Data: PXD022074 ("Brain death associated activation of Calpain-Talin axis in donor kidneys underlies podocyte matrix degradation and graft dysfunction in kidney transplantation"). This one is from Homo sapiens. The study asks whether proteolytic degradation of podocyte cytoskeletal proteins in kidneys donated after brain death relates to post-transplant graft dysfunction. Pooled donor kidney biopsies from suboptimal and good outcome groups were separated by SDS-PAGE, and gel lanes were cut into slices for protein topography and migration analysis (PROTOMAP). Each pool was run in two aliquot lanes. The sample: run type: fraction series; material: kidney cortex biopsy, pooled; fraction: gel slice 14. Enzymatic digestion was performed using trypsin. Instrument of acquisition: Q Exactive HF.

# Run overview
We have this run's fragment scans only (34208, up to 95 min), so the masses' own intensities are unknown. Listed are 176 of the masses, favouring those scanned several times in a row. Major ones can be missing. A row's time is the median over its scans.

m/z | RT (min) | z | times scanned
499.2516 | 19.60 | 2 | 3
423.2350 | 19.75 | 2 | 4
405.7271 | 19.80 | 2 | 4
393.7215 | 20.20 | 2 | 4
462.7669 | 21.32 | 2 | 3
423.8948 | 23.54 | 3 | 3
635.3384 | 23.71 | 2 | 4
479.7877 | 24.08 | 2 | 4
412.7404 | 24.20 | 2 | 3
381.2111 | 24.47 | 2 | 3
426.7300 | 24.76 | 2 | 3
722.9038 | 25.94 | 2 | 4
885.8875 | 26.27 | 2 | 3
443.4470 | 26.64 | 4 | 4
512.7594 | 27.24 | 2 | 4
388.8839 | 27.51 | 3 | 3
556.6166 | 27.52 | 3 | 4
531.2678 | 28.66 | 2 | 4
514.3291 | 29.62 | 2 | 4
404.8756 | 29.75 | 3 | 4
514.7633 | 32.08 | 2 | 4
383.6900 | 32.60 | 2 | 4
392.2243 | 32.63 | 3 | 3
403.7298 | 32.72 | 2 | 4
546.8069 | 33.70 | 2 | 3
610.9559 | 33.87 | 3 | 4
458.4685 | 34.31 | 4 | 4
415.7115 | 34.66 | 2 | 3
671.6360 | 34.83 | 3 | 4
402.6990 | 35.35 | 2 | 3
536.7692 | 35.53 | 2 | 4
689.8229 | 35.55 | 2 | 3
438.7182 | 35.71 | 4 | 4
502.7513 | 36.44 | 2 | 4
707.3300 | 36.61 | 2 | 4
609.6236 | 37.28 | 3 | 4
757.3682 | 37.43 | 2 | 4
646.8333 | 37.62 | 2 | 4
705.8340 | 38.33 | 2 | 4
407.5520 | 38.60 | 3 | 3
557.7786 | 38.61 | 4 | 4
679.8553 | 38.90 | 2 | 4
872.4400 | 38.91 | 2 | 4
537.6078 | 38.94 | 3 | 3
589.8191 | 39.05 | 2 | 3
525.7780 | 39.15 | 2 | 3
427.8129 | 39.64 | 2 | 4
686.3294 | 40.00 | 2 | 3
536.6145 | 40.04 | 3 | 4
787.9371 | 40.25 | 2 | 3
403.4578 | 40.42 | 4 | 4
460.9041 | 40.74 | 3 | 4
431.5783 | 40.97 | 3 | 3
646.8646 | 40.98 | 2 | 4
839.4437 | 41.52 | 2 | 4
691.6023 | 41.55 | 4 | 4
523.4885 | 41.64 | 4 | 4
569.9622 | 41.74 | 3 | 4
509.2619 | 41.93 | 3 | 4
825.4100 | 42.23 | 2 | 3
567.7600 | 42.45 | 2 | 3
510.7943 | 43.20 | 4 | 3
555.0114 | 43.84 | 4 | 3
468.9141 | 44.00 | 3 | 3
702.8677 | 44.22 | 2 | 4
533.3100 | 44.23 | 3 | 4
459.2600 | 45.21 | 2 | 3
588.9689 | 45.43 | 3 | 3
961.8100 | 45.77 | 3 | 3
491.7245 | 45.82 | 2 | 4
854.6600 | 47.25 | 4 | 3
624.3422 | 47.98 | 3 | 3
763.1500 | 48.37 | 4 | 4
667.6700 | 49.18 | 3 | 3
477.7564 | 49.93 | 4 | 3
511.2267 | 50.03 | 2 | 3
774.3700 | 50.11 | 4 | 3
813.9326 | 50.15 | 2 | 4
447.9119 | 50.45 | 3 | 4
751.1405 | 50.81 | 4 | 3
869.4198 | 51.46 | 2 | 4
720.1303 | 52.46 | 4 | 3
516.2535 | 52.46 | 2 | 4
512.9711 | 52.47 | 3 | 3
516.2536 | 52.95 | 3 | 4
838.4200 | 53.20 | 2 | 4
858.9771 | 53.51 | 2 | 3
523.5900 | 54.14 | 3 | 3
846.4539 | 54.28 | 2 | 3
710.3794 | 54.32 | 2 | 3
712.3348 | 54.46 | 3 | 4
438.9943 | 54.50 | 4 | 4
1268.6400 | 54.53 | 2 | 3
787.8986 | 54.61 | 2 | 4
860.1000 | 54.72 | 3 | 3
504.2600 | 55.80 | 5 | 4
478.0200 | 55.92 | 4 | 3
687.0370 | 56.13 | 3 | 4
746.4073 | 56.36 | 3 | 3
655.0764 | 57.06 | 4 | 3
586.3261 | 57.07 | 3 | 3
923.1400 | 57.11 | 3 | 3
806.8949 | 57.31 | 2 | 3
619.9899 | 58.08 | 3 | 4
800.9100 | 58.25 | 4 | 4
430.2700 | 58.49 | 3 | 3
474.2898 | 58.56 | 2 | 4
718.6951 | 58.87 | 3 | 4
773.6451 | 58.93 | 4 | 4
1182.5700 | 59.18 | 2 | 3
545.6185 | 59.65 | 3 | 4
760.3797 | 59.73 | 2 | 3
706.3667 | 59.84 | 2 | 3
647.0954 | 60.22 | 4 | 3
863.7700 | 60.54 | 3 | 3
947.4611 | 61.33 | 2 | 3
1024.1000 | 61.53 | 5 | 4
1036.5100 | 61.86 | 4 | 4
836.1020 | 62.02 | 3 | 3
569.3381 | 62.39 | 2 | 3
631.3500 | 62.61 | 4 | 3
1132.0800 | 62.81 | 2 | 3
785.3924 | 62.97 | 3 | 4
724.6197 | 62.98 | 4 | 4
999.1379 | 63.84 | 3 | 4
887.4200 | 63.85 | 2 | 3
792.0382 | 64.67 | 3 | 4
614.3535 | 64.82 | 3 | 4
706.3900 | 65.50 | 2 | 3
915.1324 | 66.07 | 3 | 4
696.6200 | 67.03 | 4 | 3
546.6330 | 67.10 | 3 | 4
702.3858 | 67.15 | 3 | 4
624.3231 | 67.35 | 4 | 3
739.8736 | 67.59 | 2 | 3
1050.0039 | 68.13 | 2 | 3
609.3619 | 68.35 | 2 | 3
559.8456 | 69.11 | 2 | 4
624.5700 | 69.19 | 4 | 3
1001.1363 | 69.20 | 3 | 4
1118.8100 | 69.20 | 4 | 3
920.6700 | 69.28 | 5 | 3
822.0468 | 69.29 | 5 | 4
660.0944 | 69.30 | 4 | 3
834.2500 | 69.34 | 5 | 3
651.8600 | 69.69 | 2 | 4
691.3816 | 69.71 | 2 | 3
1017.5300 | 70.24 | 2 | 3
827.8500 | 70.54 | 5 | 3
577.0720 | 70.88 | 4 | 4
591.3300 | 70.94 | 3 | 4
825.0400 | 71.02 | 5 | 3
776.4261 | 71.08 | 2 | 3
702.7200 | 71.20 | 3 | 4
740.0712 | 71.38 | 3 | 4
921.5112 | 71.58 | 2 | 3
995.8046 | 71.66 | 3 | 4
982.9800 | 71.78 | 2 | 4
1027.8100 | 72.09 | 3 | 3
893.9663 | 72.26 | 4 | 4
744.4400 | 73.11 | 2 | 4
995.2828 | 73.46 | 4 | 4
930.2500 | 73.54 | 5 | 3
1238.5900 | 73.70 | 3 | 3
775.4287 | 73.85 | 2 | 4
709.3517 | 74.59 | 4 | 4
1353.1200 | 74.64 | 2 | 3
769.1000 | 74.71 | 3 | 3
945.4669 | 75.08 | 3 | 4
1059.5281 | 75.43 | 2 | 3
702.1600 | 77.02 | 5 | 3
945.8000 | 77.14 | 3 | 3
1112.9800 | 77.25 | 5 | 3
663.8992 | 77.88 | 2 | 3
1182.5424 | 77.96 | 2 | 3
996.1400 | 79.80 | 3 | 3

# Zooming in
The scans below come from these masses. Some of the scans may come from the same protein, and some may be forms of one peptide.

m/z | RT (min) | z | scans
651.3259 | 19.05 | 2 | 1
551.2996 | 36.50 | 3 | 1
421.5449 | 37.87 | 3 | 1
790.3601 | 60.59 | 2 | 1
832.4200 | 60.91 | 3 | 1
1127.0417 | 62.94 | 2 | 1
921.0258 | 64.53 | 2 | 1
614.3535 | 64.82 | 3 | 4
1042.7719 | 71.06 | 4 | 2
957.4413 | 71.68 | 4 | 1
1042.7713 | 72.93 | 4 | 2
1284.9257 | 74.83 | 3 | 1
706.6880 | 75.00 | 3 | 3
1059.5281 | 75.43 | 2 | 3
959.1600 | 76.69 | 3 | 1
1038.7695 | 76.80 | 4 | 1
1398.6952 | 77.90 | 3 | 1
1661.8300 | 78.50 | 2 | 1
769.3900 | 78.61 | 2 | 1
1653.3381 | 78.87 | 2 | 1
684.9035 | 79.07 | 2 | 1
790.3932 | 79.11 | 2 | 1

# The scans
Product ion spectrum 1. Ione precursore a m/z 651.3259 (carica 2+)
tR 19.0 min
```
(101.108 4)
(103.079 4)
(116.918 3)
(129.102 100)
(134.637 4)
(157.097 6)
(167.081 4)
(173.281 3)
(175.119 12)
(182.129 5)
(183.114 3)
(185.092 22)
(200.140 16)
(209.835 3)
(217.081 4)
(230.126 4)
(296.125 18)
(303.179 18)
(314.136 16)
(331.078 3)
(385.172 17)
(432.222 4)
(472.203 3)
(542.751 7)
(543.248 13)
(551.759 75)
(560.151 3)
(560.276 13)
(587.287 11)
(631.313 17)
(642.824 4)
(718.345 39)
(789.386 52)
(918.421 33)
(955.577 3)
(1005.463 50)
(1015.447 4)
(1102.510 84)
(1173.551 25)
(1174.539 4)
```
Peptide call: KAPSEASAQEQR
Confidence in the match: confident
Protein: rRNA methyltransferase 3, mitochondrial (MRM3, Q9HC36)
Marked peaks: 101.108 is a1, 157.097 is int PS-CO, 167.081 is int PS-H2O, 175.119 is y1, 182.129 is b2-H2O, 183.114 is b2-NH3, 185.092 is int PS, 200.140 is b2, 217.081 is int SE, 296.125 is int PSE-H2O, 303.179 is y2, 314.136 is int PSE, 385.172 is int APSE, 432.222 is y3, 472.203 is int PSEAS, 542.751 is y10-H2O^2+, 543.248 is y4-NH3, 551.759 is y10^2+, 560.276 is y4, 587.287 is y11^2+, 631.313 is y5, 642.824 is precursor-NH3^2+, 718.345 is y6, 789.386 is y7, 918.421 is y8, 1005.463 is y9, 1102.510 is y10, 1173.551 is y11

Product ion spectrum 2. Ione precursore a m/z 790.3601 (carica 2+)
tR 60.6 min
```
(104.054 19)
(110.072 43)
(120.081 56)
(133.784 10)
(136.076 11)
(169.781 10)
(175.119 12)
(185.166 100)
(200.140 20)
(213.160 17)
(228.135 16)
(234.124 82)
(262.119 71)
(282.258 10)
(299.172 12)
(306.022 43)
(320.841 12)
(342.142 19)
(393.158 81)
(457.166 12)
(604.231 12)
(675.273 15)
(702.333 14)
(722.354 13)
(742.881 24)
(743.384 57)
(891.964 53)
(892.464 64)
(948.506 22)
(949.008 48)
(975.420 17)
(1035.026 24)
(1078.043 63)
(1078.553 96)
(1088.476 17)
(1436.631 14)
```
Peptide call: NFMVINSVAFDHAD
Confidence in the match: confident
Protein: Homogentisate 1,2-dioxygenase (HGD, Q93099)
Marked peaks: 104.054 is imm(M), 110.072 is imm(H), 120.081 is imm(F), 234.124 is a2, 262.119 is b2, 342.142 is y3, 393.158 is b3, 457.166 is y4, 604.231 is y5, 675.273 is y6, 702.333 is b6-NH3, 975.420 is y9

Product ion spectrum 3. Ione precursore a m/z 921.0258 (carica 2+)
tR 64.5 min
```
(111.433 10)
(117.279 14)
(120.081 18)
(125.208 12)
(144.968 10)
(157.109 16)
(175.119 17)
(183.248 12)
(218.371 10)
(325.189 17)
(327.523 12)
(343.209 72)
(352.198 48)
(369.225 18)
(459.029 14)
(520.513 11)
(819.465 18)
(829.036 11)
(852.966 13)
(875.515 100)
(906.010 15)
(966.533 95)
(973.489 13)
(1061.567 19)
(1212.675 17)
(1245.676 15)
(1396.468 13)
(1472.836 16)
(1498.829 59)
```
Peptide call: SVRPGVAIADFVIFPPR
Confidence in the match: probable
Protein: Homogentisate 1,2-dioxygenase (HGD, Q93099)
Marked peaks: 120.081 is imm(F), 157.109 is y1-H2O, 175.119 is y1, 325.189 is int PGVA, 343.209 is b3, 352.198 is y3-NH3, 369.225 is y3, 819.465 is y15-NH3^2+, 875.515 is y7, 966.533 is b10, 1061.567 is y9, 1212.675 is b12, 1472.836 is b14, 1498.829 is y14

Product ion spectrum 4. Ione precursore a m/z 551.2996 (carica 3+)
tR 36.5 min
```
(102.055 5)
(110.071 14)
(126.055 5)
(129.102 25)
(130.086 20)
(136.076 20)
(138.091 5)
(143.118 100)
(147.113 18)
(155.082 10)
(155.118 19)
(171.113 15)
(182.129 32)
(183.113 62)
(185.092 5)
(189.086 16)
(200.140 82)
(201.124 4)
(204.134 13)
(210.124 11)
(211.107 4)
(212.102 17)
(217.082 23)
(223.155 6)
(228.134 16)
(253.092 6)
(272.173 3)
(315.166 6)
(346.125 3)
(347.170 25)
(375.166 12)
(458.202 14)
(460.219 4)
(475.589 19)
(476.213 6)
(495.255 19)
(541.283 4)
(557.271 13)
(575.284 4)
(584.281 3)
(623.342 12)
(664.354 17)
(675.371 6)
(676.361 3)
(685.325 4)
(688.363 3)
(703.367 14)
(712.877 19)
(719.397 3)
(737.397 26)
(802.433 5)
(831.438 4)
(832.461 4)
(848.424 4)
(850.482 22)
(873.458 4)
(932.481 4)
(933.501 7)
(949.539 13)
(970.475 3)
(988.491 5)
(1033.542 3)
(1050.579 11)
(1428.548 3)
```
Peptide call: QVPGGYTVINKYQGK
Confidence in the match: confident
Protein: Homogentisate 1,2-dioxygenase (HGD, Q93099)
Marked peaks: 129.102 is y1-H2O, 130.086 is y1-NH3, 136.076 is imm(Y), 147.113 is y1, 200.140 is a2, 204.134 is y2, 210.124 is b2-H2O, 211.107 is b2-NH3, 212.102 is int PGG, 228.134 is b2, 315.166 is y3-NH3, 375.166 is int PGGY, 475.589 is y13^3+, 476.213 is int PGGYT, 495.255 is y4, 575.284 is int PGGYTV, 584.281 is b6-H2O, 623.342 is y5, 664.354 is y12^2+, 685.325 is b7-H2O, 712.877 is y13^2+, 737.397 is y6, 850.482 is y7, 949.539 is y8, 1050.579 is y9

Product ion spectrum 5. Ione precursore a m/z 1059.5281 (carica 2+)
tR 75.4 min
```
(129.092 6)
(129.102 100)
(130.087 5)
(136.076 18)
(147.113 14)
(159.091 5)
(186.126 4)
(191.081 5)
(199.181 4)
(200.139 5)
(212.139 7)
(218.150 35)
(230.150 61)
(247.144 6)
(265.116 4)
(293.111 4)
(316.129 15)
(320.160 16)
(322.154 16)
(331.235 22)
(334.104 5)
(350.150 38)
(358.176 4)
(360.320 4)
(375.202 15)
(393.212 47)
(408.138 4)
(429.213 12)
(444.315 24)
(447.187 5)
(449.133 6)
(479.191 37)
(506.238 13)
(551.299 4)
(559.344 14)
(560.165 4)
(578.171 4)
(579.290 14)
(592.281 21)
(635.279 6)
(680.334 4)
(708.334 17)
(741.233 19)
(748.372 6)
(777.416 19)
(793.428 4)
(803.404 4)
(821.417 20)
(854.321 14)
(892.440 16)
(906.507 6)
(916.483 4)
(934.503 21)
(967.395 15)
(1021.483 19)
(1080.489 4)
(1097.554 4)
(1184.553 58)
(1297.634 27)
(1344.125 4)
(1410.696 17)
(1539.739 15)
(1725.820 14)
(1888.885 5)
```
Peptide call: TKYWELIYEDSMDLIAK
Confidence in the match: confident
Protein: Citrate synthase, mitochondrial (CS, O75390)
Marked peaks: 129.102 is y1-H2O, 130.087 is y1-NH3, 136.076 is imm(Y), 147.113 is y1, 159.091 is imm(W), 200.139 is y2-H2O, 212.139 is b2-H2O, 218.150 is y2, 230.150 is b2, 265.116 is int YE-CO, 293.111 is int YE, 316.129 is int WE, 322.154 is int YW-CO, 331.235 is y3, 334.104 is int DSM, 350.150 is int YW, 375.202 is b3-H2O, 393.212 is b3, 408.138 is int YED, 429.213 is int WEL, 444.315 is y4, 447.187 is int SMDL, 449.133 is int DSMD, 479.191 is int YWE, 551.299 is a4, 559.344 is y5, 579.290 is b4, 680.334 is a5, 708.334 is b5, 777.416 is y7, 793.428 is a6, 803.404 is b6-H2O, 821.417 is b6, 892.440 is y8, 906.507 is a7, 916.483 is b7-H2O, 934.503 is b7, 1021.483 is y9, 1097.554 is b8, 1184.553 is y10, 1297.634 is y11, 1410.696 is y12, 1539.739 is y13, 1725.820 is y14, 1888.885 is y15

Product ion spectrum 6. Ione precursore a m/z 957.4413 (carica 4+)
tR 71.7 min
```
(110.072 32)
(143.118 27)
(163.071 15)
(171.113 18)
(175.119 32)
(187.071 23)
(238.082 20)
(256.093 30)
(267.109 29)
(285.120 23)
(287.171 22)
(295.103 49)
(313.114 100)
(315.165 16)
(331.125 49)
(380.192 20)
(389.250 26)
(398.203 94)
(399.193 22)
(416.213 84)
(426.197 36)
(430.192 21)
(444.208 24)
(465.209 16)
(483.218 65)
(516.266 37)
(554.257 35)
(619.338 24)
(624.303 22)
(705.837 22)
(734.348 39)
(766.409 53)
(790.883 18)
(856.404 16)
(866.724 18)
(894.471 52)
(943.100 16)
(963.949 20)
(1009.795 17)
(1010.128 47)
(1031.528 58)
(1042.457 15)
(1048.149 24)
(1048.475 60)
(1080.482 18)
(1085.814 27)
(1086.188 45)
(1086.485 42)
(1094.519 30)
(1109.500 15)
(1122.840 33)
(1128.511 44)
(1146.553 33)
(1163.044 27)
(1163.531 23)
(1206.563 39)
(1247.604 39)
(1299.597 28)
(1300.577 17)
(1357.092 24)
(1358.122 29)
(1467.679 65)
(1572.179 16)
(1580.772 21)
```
Peptide call: EGSGIGAIDSNLDWSHNFTNMLGYTDHQFTELTR
Confidence in the match: confident
Protein: Citrate synthase, mitochondrial (CS, O75390)
Marked peaks: 110.072 is imm(H), 143.118 is int GI-CO, 171.113 is int GI, 175.119 is y1, 187.071 is b2, 256.093 is b3-H2O, 313.114 is b4-H2O, 315.165 is int SNL, 331.125 is b4, 389.250 is y3, 416.213 is a5, 426.197 is b5-H2O, 430.192 is int IDSN, 444.208 is b5, 483.218 is b6-H2O, 516.266 is y8^2+, 554.257 is b7-H2O, 619.338 is y5, 624.303 is y10^2+, 705.837 is y11^2+, 734.348 is y12^2+, 766.409 is y6, 790.883 is y13^2+, 856.404 is y14^2+, 866.724 is y21^3+, 894.471 is y7, 963.949 is y16^2+, 1009.795 is y25^3+, 1010.128 is y25^3+ iso1, 1031.528 is y8, 1048.149 is y26^3+, 1048.475 is y26^3+ iso1, 1085.814 is y27^3+, 1094.519 is y18^2+, 1109.500 is y28^3+, 1128.511 is y29^3+, 1146.553 is y9, 1163.044 is y19^2+, 1206.563 is y20^2+, 1247.604 is y10, 1299.597 is y21^2+, 1357.092 is y22^2+, 1467.679 is y12, 1580.772 is y13

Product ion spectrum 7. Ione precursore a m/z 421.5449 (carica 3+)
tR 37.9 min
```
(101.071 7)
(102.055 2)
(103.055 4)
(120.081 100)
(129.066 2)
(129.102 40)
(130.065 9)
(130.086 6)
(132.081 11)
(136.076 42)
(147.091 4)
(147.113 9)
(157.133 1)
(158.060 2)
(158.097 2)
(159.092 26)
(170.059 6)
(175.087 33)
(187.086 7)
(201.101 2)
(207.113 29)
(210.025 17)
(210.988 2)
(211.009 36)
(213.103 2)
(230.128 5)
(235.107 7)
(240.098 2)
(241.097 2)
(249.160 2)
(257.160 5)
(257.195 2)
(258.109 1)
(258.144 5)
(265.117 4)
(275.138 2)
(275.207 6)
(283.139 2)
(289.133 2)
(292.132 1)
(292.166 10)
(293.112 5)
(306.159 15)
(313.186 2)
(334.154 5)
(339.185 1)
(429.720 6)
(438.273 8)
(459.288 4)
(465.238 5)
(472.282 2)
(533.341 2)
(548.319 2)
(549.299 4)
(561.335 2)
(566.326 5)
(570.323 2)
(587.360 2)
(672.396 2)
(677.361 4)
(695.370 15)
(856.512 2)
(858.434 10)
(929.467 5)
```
Peptide call: FWAYEQYKK
Confidence in the match: confident
Protein: Mitochondrial adenyl nucleotide antiporter SLC25A24 (SLC25A24, Q6NUK1)
Marked peaks: 101.071 is imm(Q), 102.055 is imm(E), 120.081 is imm(F), 129.102 is y1-H2O, 130.086 is y1-NH3, 136.076 is imm(Y), 147.113 is y1, 159.092 is imm(W), 207.113 is int AY-CO, 235.107 is int AY, 240.098 is int EQ-H2O, 257.195 is y2-H2O, 258.109 is int EQ, 265.117 is int YE-CO, 275.207 is y2, 292.166 is int YK, 293.112 is int YE, 306.159 is a2, 334.154 is b2, 339.185 is y5-H2O^2+, 429.720 is y6^2+, 438.273 is y3, 465.238 is y7^2+, 548.319 is y4-H2O, 549.299 is y4-NH3, 566.326 is y4, 677.361 is y5-H2O, 695.370 is y5, 858.434 is y6, 929.467 is y7

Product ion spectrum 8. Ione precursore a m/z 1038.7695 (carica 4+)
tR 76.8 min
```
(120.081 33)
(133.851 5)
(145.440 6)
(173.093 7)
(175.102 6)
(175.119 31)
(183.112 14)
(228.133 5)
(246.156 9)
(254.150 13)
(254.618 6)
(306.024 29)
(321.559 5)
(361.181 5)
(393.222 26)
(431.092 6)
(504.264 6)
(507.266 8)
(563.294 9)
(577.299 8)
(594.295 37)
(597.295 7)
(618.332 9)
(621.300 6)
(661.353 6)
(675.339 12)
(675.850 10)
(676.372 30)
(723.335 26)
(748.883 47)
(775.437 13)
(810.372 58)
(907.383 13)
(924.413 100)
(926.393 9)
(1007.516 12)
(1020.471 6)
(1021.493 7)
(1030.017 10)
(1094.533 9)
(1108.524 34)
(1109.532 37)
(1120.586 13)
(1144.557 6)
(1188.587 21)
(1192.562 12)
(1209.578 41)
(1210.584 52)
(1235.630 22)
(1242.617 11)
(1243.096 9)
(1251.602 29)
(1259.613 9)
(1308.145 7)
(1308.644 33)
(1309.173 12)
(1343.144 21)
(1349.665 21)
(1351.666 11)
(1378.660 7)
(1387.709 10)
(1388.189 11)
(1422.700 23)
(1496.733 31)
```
Peptide call: AALPSHVVTMLDNFPTNLHPMSQLSAAVTALNSESNFAR
Confidence in the match: confident
Protein: Citrate synthase, mitochondrial (CS, O75390)
Marked peaks: 120.081 is imm(F), 173.093 is int TA, 175.119 is y1, 228.133 is int NL, 246.156 is y2, 393.222 is y3, 504.264 is b10^2+, 507.266 is y4, 577.299 is b6, 594.295 is y5, 618.332 is b12^2+, 675.339 is b13^2+, 676.372 is b7, 723.335 is y6, 748.883 is b14^2+, 775.437 is b8, 810.372 is y7, 907.383 is y8-NH3, 924.413 is y8, 1007.516 is b10, 1020.471 is y9-NH3, 1021.493 is b19-NH3^2+, 1030.017 is b19^2+, 1108.524 is y10, 1109.532 is y10 iso1, 1192.562 is y11-NH3, 1209.578 is y11, 1210.584 is y11 iso1, 1235.630 is b12, 1242.617 is b23-H2O^2+, 1243.096 is b23-NH3^2+, 1251.602 is b23^2+, 1308.145 is b24^2+, 1308.644 is y12, 1343.144 is b25-NH3^2+, 1349.665 is b13, 1351.666 is b25^2+, 1378.660 is b26-NH3^2+, 1422.700 is b27^2+, 1496.733 is b14

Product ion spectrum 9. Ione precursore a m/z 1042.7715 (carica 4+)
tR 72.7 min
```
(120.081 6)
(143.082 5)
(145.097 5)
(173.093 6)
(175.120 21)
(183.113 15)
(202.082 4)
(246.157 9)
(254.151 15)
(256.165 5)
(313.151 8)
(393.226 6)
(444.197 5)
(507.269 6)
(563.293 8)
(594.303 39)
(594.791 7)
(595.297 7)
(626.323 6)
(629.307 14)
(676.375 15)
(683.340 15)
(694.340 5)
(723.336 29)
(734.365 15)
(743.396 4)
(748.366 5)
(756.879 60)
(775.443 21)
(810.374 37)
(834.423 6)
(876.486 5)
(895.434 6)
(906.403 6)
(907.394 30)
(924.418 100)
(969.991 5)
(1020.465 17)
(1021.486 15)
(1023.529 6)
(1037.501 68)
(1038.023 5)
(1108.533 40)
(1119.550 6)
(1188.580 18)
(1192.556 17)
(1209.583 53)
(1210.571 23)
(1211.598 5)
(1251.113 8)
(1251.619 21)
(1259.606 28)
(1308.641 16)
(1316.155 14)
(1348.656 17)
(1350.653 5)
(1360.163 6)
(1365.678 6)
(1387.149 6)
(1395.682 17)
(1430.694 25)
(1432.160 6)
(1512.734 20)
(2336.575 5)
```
Compared with scan 8, the neutral mass is about 16.01 Da heavier. Shared peaks include scan 8's y4, y5, y6, y7, y8, y10, y11 and y12. Moved by the same mass, divided by the ion's charge: that scan's b10 to 1023.529, b12 to 1251.619, b12^2+ to 626.323, b13 to 1365.678, b13^2+ to 683.340.
Peptide call: AALPSHVVTM(ox)LDNFPTNLHPMSQLSAAVTALNSESNFAR
Confidence in the match: confident
Protein: Citrate synthase, mitochondrial (CS, O75390)
Marked peaks: 120.081 is imm(F), 143.082 is b2, 145.097 is int TA-CO, 173.093 is int TA, 175.120 is y1, 202.082 is int NS, 246.157 is y2, 256.165 is b3, 313.151 is int PTN, 393.226 is y3, 507.269 is y4, 563.293 is int PTNLH, 594.303 is y5, 626.323 is b12^2+, 676.375 is b7, 683.340 is b13^2+, 723.336 is y6, 748.366 is b14-NH3^2+, 756.879 is b14^2+, 775.443 is b8, 810.374 is y7, 876.486 is b9, 906.403 is y8-H2O, 907.394 is y8-NH3, 924.418 is y8, 1020.465 is y9-NH3, 1023.529 is b10, 1037.501 is y9, 1038.023 is b19^2+, 1108.533 is y10, 1192.556 is y11-NH3, 1209.583 is y11, 1251.113 is b23-NH3^2+, 1251.619 is b12, 1259.606 is b23^2+, 1308.641 is y12, 1316.155 is b24^2+, 1348.656 is b13-NH3, 1350.653 is b25-H2O^2+, 1365.678 is b13, 1430.694 is b27^2+, 1512.734 is b14

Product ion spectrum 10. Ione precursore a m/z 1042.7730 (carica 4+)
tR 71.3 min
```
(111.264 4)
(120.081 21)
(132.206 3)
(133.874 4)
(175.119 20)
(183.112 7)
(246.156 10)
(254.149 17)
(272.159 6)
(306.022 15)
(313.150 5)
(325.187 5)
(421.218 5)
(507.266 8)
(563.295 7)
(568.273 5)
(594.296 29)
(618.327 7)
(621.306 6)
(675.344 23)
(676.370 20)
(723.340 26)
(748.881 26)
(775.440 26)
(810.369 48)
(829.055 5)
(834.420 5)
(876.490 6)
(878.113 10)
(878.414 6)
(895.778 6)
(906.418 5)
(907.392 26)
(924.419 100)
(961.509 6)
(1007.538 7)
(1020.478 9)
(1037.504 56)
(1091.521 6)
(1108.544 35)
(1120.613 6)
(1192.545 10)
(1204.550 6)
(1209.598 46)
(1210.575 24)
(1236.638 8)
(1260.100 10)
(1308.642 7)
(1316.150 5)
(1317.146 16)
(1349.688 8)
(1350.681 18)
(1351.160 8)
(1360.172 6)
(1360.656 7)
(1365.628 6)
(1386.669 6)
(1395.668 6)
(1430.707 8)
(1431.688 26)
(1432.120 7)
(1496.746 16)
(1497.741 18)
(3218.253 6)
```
Same precursor as scan 9. A modification may sit on another residue here, which would move the fragments between the two sites. Shared peaks include scan 9's y5, y6, y7, y8, y9, y10, y11 and y12.
Peptide call: AALPSHVVTMLDNFPTNLHPM(ox)SQLSAAVTALNSESNFAR
Confidence in the match: confident
Protein: Citrate synthase, mitochondrial (CS, O75390)
Marked peaks: 120.081 is imm(F), 175.119 is y1, 246.156 is y2, 254.149 is int LSA-H2O, 272.159 is int LSA, 313.150 is int PTN, 421.218 is int PSHV, 507.266 is y4, 563.295 is int PTNLH, 594.296 is y5, 618.327 is b12^2+, 675.344 is b13^2+, 676.370 is b7, 723.340 is y6, 748.881 is b14^2+, 775.440 is b8, 810.369 is y7, 876.490 is b9, 906.418 is y8-H2O, 907.392 is y8-NH3, 924.419 is y8, 961.509 is b18^2+, 1007.538 is b10, 1020.478 is y9-NH3, 1037.504 is y9, 1091.521 is y10-NH3, 1108.544 is y10, 1120.613 is b11, 1192.545 is y11-NH3, 1209.598 is y11, 1308.642 is y12, 1316.150 is b24^2+, 1349.688 is b13, 1350.681 is b25-H2O^2+, 1351.160 is b25-NH3^2+, 1386.669 is b26-NH3^2+, 1430.707 is b27^2+, 1496.746 is b14, 1497.741 is b14 iso1

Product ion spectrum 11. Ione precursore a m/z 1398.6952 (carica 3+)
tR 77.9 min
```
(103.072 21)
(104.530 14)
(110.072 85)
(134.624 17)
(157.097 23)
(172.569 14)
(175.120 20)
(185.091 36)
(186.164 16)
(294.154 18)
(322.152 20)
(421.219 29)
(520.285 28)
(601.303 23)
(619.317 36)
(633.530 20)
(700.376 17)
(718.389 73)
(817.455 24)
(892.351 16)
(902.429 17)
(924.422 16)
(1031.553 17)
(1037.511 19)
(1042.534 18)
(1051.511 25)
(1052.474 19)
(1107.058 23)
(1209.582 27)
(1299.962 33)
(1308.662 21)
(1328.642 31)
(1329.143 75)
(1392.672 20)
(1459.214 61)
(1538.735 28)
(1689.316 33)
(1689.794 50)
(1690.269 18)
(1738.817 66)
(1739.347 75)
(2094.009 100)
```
Peptide call: (ac)-AALPSHVVTMLDNFPTNLHPMSQLSAAVTALNSESNFAR
Confidence in the match: possible
Protein: Citrate synthase, mitochondrial (CS, O75390), if the peptide is right
Marked peaks: 110.072 is imm(H), 157.097 is a2, 175.120 is y1, 185.091 is b2, 322.152 is int PSH, 421.219 is int PSHV, 520.285 is int PSHVV, 601.303 is b6-H2O, 619.317 is b6, 700.376 is b7-H2O, 718.389 is b7, 817.455 is b8, 924.422 is y8, 1031.553 is b10-H2O, 1037.511 is y9, 1042.534 is b19-NH3^2+, 1107.058 is y21-H2O^2+, 1209.582 is y11, 1308.662 is y12, 1328.642 is y25^2+, 1329.143 is b24^2+, 1392.672 is precursor-H2O^3+, 1459.214 is y27^2+, 1689.316 is y31^2+, 1738.817 is y32^2+, 2094.009 is y20

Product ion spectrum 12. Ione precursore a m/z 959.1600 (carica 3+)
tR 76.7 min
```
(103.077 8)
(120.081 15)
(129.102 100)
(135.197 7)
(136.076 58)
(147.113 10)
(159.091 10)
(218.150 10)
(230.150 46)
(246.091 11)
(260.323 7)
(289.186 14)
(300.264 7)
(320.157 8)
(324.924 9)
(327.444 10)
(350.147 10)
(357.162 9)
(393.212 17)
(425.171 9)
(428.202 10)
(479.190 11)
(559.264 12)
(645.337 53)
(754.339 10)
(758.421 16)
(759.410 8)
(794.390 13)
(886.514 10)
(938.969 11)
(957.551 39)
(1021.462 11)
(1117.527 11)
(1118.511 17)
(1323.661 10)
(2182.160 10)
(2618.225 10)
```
Peptide call: TKYWELIYEDSM(ox)DLIAKLPC(cam)VAAK at M+2
Confidence in the match: likely
Runners-up: TKYW(ox)ELIYEDSMDLIAKLPC(cam)VAAK at M+2, unlikely
Protein: Citrate synthase, mitochondrial (CS, O75390)
Marked peaks (best match): 129.102 is y1-H2O, 136.076 is imm(Y), 147.113 is y1, 159.091 is imm(W), 218.150 is y2, 230.150 is b2, 289.186 is y3, 350.147 is int YW, 393.212 is b3, 479.190 is int YWE, 645.337 is y6, 758.421 is y7, 886.514 is y8, 957.551 is y9

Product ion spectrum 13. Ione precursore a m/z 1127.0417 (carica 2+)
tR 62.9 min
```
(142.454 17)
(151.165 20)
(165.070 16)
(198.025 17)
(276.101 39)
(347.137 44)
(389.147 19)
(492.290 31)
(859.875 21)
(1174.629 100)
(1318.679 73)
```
Peptide call: M(ox)QAQAM(ox)LEGSPQLNMVGLFR
Confidence in the match: probable
Protein: Mitochondrial adenyl nucleotide antiporter SLC25A24 (SLC25A24, Q6NUK1)
Marked peaks: 276.101 is b2, 347.137 is b3, 492.290 is y4, 1174.629 is y10, 1318.679 is y12

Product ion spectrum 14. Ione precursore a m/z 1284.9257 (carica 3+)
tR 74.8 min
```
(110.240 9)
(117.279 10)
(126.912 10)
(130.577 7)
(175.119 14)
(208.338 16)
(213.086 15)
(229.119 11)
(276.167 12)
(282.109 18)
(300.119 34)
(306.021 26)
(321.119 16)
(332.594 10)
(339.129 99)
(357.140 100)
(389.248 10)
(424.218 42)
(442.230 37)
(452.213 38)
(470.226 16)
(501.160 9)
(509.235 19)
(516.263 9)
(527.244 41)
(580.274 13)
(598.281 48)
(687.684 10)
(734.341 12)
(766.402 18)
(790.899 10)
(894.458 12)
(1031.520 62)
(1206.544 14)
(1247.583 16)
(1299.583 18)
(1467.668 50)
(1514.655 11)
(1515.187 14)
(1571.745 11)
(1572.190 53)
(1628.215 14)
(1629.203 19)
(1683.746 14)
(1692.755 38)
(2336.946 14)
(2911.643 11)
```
Against scan 6, this peptide measures about 26.02 Da heavier. The peaks in common include that scan's y8, y8^2+, y10, y12, y12^2+, y13^2+, y20^2+ and y21^2+. Shifted by that mass: scan 6's b2 to 213.086, b4 to 357.140, b5 to 470.226.
Peptide call: (+26)-EGSGIGAIDSNLDWSHNFTNMLGYTDHQFTELTR
Confidence in the match: probable
Protein: Citrate synthase, mitochondrial (CS, O75390)
Marked peaks: 175.119 is y1, 213.086 is b2, 276.167 is y2, 282.109 is b3-H2O, 300.119 is b3, 339.129 is b4-H2O, 357.140 is b4, 389.248 is y3, 442.230 is a5, 452.213 is b5-H2O, 470.226 is b5, 509.235 is b6-H2O, 516.263 is y8^2+, 527.244 is b6, 580.274 is b7-H2O, 598.281 is b7, 734.341 is y12^2+, 766.402 is y6, 790.899 is y13^2+, 894.458 is y7, 1031.520 is y8, 1206.544 is y20^2+, 1247.583 is y10, 1299.583 is y21^2+, 1467.668 is y12, 1628.215 is y27^2+, 1683.746 is y29-NH3^2+

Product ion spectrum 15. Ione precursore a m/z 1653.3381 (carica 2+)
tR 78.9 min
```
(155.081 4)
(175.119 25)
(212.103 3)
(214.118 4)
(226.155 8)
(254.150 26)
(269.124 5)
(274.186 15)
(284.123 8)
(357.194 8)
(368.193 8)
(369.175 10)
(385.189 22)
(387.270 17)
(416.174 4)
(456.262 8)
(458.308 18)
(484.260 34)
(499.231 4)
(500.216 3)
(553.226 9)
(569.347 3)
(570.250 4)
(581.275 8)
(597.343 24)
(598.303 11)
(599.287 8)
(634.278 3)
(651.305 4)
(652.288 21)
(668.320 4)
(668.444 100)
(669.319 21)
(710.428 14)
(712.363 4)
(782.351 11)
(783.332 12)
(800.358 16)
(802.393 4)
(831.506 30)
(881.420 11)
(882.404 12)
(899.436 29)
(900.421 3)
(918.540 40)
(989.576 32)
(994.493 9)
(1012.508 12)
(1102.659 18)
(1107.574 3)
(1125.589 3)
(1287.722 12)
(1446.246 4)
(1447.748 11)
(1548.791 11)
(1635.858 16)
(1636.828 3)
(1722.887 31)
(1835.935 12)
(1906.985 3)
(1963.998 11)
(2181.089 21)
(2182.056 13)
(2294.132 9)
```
Peptide call: DSVNPGVMVLLGC(cam)GALSSTC(cam)GQLASYPLALVR
Confidence in the match: confident
Protein: Mitochondrial adenyl nucleotide antiporter SLC25A24 (SLC25A24, Q6NUK1)
Marked peaks: 155.081 is int PG, 175.119 is y1, 212.103 is int NP, 214.118 is int VN, 254.150 is int PGV, 269.124 is int NPG, 274.186 is y2, 284.123 is b3-H2O, 368.193 is int VNPG, 385.189 is int PGVM, 387.270 is y3, 416.174 is b4, 458.308 is y4, 484.260 is int PGVMV, 553.226 is b6-NH3, 570.250 is b6, 597.343 is int PGVMVL, 651.305 is b7-H2O, 652.288 is b7-NH3, 668.444 is y6, 669.319 is b7, 782.351 is b8-H2O, 783.332 is b8-NH3, 800.358 is b8, 831.506 is y7, 881.420 is b9-H2O, 882.404 is b9-NH3, 899.436 is b9, 918.540 is y8, 989.576 is y9, 994.493 is b10-H2O, 1012.508 is b10, 1102.659 is y10, 1107.574 is b11-H2O, 1125.589 is b11, 1287.722 is y12, 1447.748 is y13, 1548.791 is y14, 1635.858 is y15, 1722.887 is y16, 1835.935 is y17, 1906.985 is y18, 1963.998 is y19, 2181.089 is y21, 2294.132 is y22

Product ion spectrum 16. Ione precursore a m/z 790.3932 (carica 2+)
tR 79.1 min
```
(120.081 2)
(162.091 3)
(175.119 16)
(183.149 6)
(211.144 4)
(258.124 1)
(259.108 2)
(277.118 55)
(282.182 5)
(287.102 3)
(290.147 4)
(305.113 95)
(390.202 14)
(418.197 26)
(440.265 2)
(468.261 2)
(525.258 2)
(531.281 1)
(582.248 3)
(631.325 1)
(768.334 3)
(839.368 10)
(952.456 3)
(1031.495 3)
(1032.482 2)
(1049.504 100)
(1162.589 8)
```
Peptide call: (ac)-DFLIPIAWYEDR
Confidence in the match: likely
Protein: Homogentisate 1,2-dioxygenase (HGD, Q93099), if the peptide is right
Marked peaks: 120.081 is imm(F), 175.119 is y1, 183.149 is int IP-CO, 211.144 is int IP, 258.124 is int AW, 277.118 is a2, 282.182 is int PIA, 287.102 is b2-H2O, 290.147 is y2, 305.113 is b2, 390.202 is a3, 418.197 is b3, 468.261 is int PIAW, 525.258 is y8^2+, 531.281 is b4, 582.248 is y4, 631.325 is int PIAWY, 768.334 is y5, 839.368 is y6, 952.456 is y7, 1031.495 is y8-H2O, 1032.482 is y8-NH3, 1049.504 is y8, 1162.589 is y9

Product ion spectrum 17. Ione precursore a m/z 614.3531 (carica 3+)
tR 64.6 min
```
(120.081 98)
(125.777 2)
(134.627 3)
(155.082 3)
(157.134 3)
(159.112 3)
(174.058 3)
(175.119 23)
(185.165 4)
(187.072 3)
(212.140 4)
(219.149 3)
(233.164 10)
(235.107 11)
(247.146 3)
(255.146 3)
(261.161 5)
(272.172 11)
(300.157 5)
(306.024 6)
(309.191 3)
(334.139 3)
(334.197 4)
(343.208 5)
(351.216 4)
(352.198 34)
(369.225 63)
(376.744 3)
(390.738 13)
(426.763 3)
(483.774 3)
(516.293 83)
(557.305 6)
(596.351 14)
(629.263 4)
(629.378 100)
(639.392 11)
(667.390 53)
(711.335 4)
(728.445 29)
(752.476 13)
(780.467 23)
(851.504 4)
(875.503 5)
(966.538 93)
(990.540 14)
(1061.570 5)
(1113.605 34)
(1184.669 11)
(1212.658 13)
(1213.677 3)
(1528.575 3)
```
The same neutral mass as scan 3, in a different charge state and at about the same time. The peaks in common include that scan's b3, b10, b12, y1, y3, y7 and y9.
Peptide call: SVRPGVAIADFVIFPPR
Confidence in the match: confident
Protein: Homogentisate 1,2-dioxygenase (HGD, Q93099)
Marked peaks: 120.081 is imm(F), 155.082 is int PG, 159.112 is a2, 175.119 is y1, 187.072 is int AD, 219.149 is int FV-CO, 233.164 is int IF-CO, 247.146 is int FV, 255.146 is y2-NH3, 261.161 is int IF, 272.172 is y2, 300.157 is int IAD, 334.139 is int ADF, 334.197 is b7^2+, 343.208 is b3, 351.216 is y3-H2O, 352.198 is y3-NH3, 369.225 is y3, 390.738 is b8^2+, 483.774 is b10^2+, 516.293 is y4, 557.305 is b11^2+, 596.351 is b6, 629.378 is y5, 639.392 is a7, 667.390 is b7, 728.445 is y6, 752.476 is a8, 780.467 is b8, 851.504 is b9, 875.503 is y7, 966.538 is b10, 990.540 is y8, 1061.570 is y9, 1113.605 is b11, 1212.658 is b12

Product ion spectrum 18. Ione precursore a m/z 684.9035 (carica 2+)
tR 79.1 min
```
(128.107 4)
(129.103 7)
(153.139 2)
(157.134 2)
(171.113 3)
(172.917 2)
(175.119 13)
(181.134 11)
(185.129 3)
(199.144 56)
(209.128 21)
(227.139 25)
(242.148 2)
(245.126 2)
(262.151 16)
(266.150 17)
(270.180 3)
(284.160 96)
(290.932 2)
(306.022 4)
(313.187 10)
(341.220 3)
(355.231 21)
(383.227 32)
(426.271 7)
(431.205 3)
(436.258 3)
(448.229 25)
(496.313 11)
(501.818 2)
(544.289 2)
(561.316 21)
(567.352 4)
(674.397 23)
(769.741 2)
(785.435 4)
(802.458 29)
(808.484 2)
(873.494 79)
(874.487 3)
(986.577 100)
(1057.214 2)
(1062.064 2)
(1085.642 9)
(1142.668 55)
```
Peptide call: (ac)-ALGVLAQLIWSR
Confidence in the match: probable
Protein: Citrate synthase, mitochondrial (CS, O75390)
Marked peaks: 157.134 is int LA-CO, 171.113 is int LG, 175.119 is y1, 185.129 is int LA, 199.144 is a2, 209.128 is b2-H2O, 227.139 is b2, 242.148 is int QL, 245.126 is y2-NH3, 262.151 is y2, 266.150 is b3-H2O, 270.180 is int LGV, 284.160 is b3, 313.187 is int LAQ, 341.220 is int GVLA, 355.231 is a4, 383.227 is b4, 426.271 is int LAQL, 431.205 is y3-NH3, 448.229 is y3, 496.313 is b5, 544.289 is y4-NH3, 561.316 is y4, 567.352 is b6, 674.397 is y5, 785.435 is y6-NH3, 802.458 is y6, 808.484 is b8, 873.494 is y7, 986.577 is y8, 1085.642 is y9, 1142.668 is y10

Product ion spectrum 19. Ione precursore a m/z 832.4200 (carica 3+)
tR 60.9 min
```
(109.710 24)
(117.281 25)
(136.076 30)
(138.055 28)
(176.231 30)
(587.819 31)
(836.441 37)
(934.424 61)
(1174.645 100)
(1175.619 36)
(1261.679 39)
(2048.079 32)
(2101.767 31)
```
Peptide call: TRMQAQAM(ox)LEGSPQLNMVGLFR at M+1
Confidence in the match: unlikely
Runners-up: TRM(ox)QAQAMLEGSPQLNMVGLFR at M+1, unlikely
Protein: Mitochondrial adenyl nucleotide antiporter SLC25A24 (SLC25A24, Q6NUK1), if the peptide is right
Marked peaks (best match): 587.819 is y10^2+, 836.441 is y7, 934.424 is b8, 1174.645 is y10, 1261.679 is y11

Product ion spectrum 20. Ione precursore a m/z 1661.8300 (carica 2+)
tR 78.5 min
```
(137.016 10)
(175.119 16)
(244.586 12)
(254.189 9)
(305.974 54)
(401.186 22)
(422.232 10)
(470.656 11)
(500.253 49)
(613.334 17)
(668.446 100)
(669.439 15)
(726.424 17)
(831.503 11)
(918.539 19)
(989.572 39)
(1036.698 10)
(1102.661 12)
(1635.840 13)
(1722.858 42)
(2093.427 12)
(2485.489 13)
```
Peptide call: DSVNPGVM(ox)VLLGC(cam)GALSSTC(cam)GQLASYPLALVR at M+1
Confidence in the match: possible
Runners-up: DSVN(deam)PGVM(ox)VLLGC(cam)GALSSTC(cam)GQLASYPLALVR, possible
Protein: Mitochondrial adenyl nucleotide antiporter SLC25A24 (SLC25A24, Q6NUK1)
Marked peaks (best match): 175.119 is y1, 401.186 is int PGVM(ox), 500.253 is int PGVM(ox)V, 613.334 is int PGVM(ox)VL, 668.446 is y6, 831.503 is y7, 918.539 is y8, 989.572 is y9, 1102.661 is y10, 1635.840 is y15, 1722.858 is y16

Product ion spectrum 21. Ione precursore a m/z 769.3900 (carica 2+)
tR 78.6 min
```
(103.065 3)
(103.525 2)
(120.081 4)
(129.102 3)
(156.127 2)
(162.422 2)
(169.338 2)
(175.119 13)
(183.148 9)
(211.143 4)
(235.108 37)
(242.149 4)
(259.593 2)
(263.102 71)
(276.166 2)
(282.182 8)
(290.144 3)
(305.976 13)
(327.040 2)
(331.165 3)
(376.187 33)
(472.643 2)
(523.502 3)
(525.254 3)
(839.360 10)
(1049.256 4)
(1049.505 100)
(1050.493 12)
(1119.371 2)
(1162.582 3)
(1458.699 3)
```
Peptide call: DFLIPIAWYEDR
Confidence in the match: confident
Protein: Homogentisate 1,2-dioxygenase (HGD, Q93099)
Marked peaks: 120.081 is imm(F), 175.119 is y1, 183.148 is int IP-CO, 211.143 is int IP, 235.108 is a2, 263.102 is b2, 282.182 is int PIA, 290.144 is y2, 376.187 is b3, 525.254 is y8^2+, 839.360 is y6, 1049.505 is y8, 1162.582 is y9

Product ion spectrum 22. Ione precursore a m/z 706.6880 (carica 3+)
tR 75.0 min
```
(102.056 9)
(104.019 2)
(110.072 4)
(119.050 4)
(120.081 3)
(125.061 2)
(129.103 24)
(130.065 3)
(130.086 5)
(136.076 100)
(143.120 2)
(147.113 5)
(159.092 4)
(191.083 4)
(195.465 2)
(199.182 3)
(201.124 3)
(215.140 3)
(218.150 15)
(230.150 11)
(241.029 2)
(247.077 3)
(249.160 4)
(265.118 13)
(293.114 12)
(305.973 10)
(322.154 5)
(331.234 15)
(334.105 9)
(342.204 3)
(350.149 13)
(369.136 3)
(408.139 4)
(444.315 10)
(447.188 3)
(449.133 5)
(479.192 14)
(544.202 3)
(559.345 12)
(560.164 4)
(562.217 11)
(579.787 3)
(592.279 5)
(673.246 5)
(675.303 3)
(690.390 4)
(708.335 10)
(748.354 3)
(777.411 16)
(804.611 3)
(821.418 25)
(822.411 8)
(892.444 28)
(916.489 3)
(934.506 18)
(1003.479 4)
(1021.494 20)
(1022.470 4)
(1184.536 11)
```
The same neutral mass as scan 5, at another charge and at about the same time. The peaks in common include that scan's y1, y2, y3, y4, y5, y7, y8 and y9.
Peptide call: TKYWELIYEDSMDLIAK
Confidence in the match: confident
Protein: Citrate synthase, mitochondrial (CS, O75390)
Marked peaks: 102.056 is imm(E), 129.103 is y1-H2O, 130.086 is y1-NH3, 136.076 is imm(Y), 147.113 is y1, 159.092 is imm(W), 201.124 is y2-NH3, 218.150 is y2, 230.150 is b2, 247.077 is int MD, 265.118 is int YE-CO, 293.114 is int YE, 322.154 is int YW-CO, 331.234 is y3, 334.105 is int DSM, 342.204 is int DLI, 350.149 is int YW, 408.139 is int YED, 444.315 is y4, 447.188 is int SMDL, 449.133 is int DSMD, 479.192 is int YWE, 559.345 is y5, 592.279 is int YWEL, 690.390 is y6, 708.335 is b5, 777.411 is y7, 821.418 is b6, 892.444 is y8, 916.489 is b7-H2O, 934.506 is b7, 1003.479 is y9-H2O, 1021.494 is y9

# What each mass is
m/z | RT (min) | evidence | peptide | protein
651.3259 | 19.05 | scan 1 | KAPSEASAQEQR | MRM3
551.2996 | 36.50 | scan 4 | QVPGGYTVINKYQGK | HGD
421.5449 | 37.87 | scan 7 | FWAYEQYKK | SLC25A24
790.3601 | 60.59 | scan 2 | NFMVINSVAFDHAD | HGD
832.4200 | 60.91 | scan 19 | TRMQAQAM(ox)LEGSPQLNMVGLFR at M+1 (only a guess) | SLC25A24, if the peptide is right
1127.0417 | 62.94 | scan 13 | M(ox)QAQAM(ox)LEGSPQLNMVGLFR | SLC25A24
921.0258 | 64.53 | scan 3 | SVRPGVAIADFVIFPPR | HGD
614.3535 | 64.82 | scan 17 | SVRPGVAIADFVIFPPR | HGD
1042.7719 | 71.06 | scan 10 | AALPSHVVTMLDNFPTNLHPM(ox)SQLSAAVTALNSESNFAR | CS
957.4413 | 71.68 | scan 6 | EGSGIGAIDSNLDWSHNFTNMLGYTDHQFTELTR | CS
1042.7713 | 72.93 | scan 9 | AALPSHVVTM(ox)LDNFPTNLHPMSQLSAAVTALNSESNFAR | CS
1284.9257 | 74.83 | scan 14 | (+26)-EGSGIGAIDSNLDWSHNFTNMLGYTDHQFTELTR | CS
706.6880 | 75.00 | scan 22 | TKYWELIYEDSMDLIAK | CS
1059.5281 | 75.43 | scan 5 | TKYWELIYEDSMDLIAK | CS
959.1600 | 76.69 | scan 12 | TKYWELIYEDSM(ox)DLIAKLPC(cam)VAAK at M+2 (site uncertain) | CS
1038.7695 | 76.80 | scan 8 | AALPSHVVTMLDNFPTNLHPMSQLSAAVTALNSESNFAR | CS
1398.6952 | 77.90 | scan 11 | (ac)-AALPSHVVTMLDNFPTNLHPMSQLSAAVTALNSESNFAR (only a guess) | CS, if the peptide is right
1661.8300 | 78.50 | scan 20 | DSVNPGVM(ox)VLLGC(cam)GALSSTC(cam)GQLASYPLALVR at M+1 (uncertain) | SLC25A24
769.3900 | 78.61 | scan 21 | DFLIPIAWYEDR | HGD
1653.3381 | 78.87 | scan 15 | DSVNPGVMVLLGC(cam)GALSSTC(cam)GQLASYPLALVR | SLC25A24
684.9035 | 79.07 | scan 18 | (ac)-ALGVLAQLIWSR | CS
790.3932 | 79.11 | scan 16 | (ac)-DFLIPIAWYEDR (uncertain) | HGD, if the peptide is right

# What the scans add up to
- Scans 2, 3, 4, 17 and 21: 4 peptides of Homogentisate 1,2-dioxygenase (HGD, Q93099). These scans cover residues 226-252, 281-294 and 305-321 of its 445 residues. Scan 16 may belong here too.
- Scans 5, 6, 8, 9, 10, 12, 14, 18 and 22: 5 peptides of Citrate synthase, mitochondrial (CS, O75390). These scans cover residues 145-183, 192-215, 223-256 and 429-440 of its 466 residues. Scan 11 may belong here too.
- Scans 7, 13, 15 and 20: 3 peptides of Mitochondrial adenyl nucleotide antiporter SLC25A24 (SLC25A24, Q6NUK1). These scans cover residues 269-277, 379-410 and 413-432 of its 477 residues. Scan 19 may belong here too.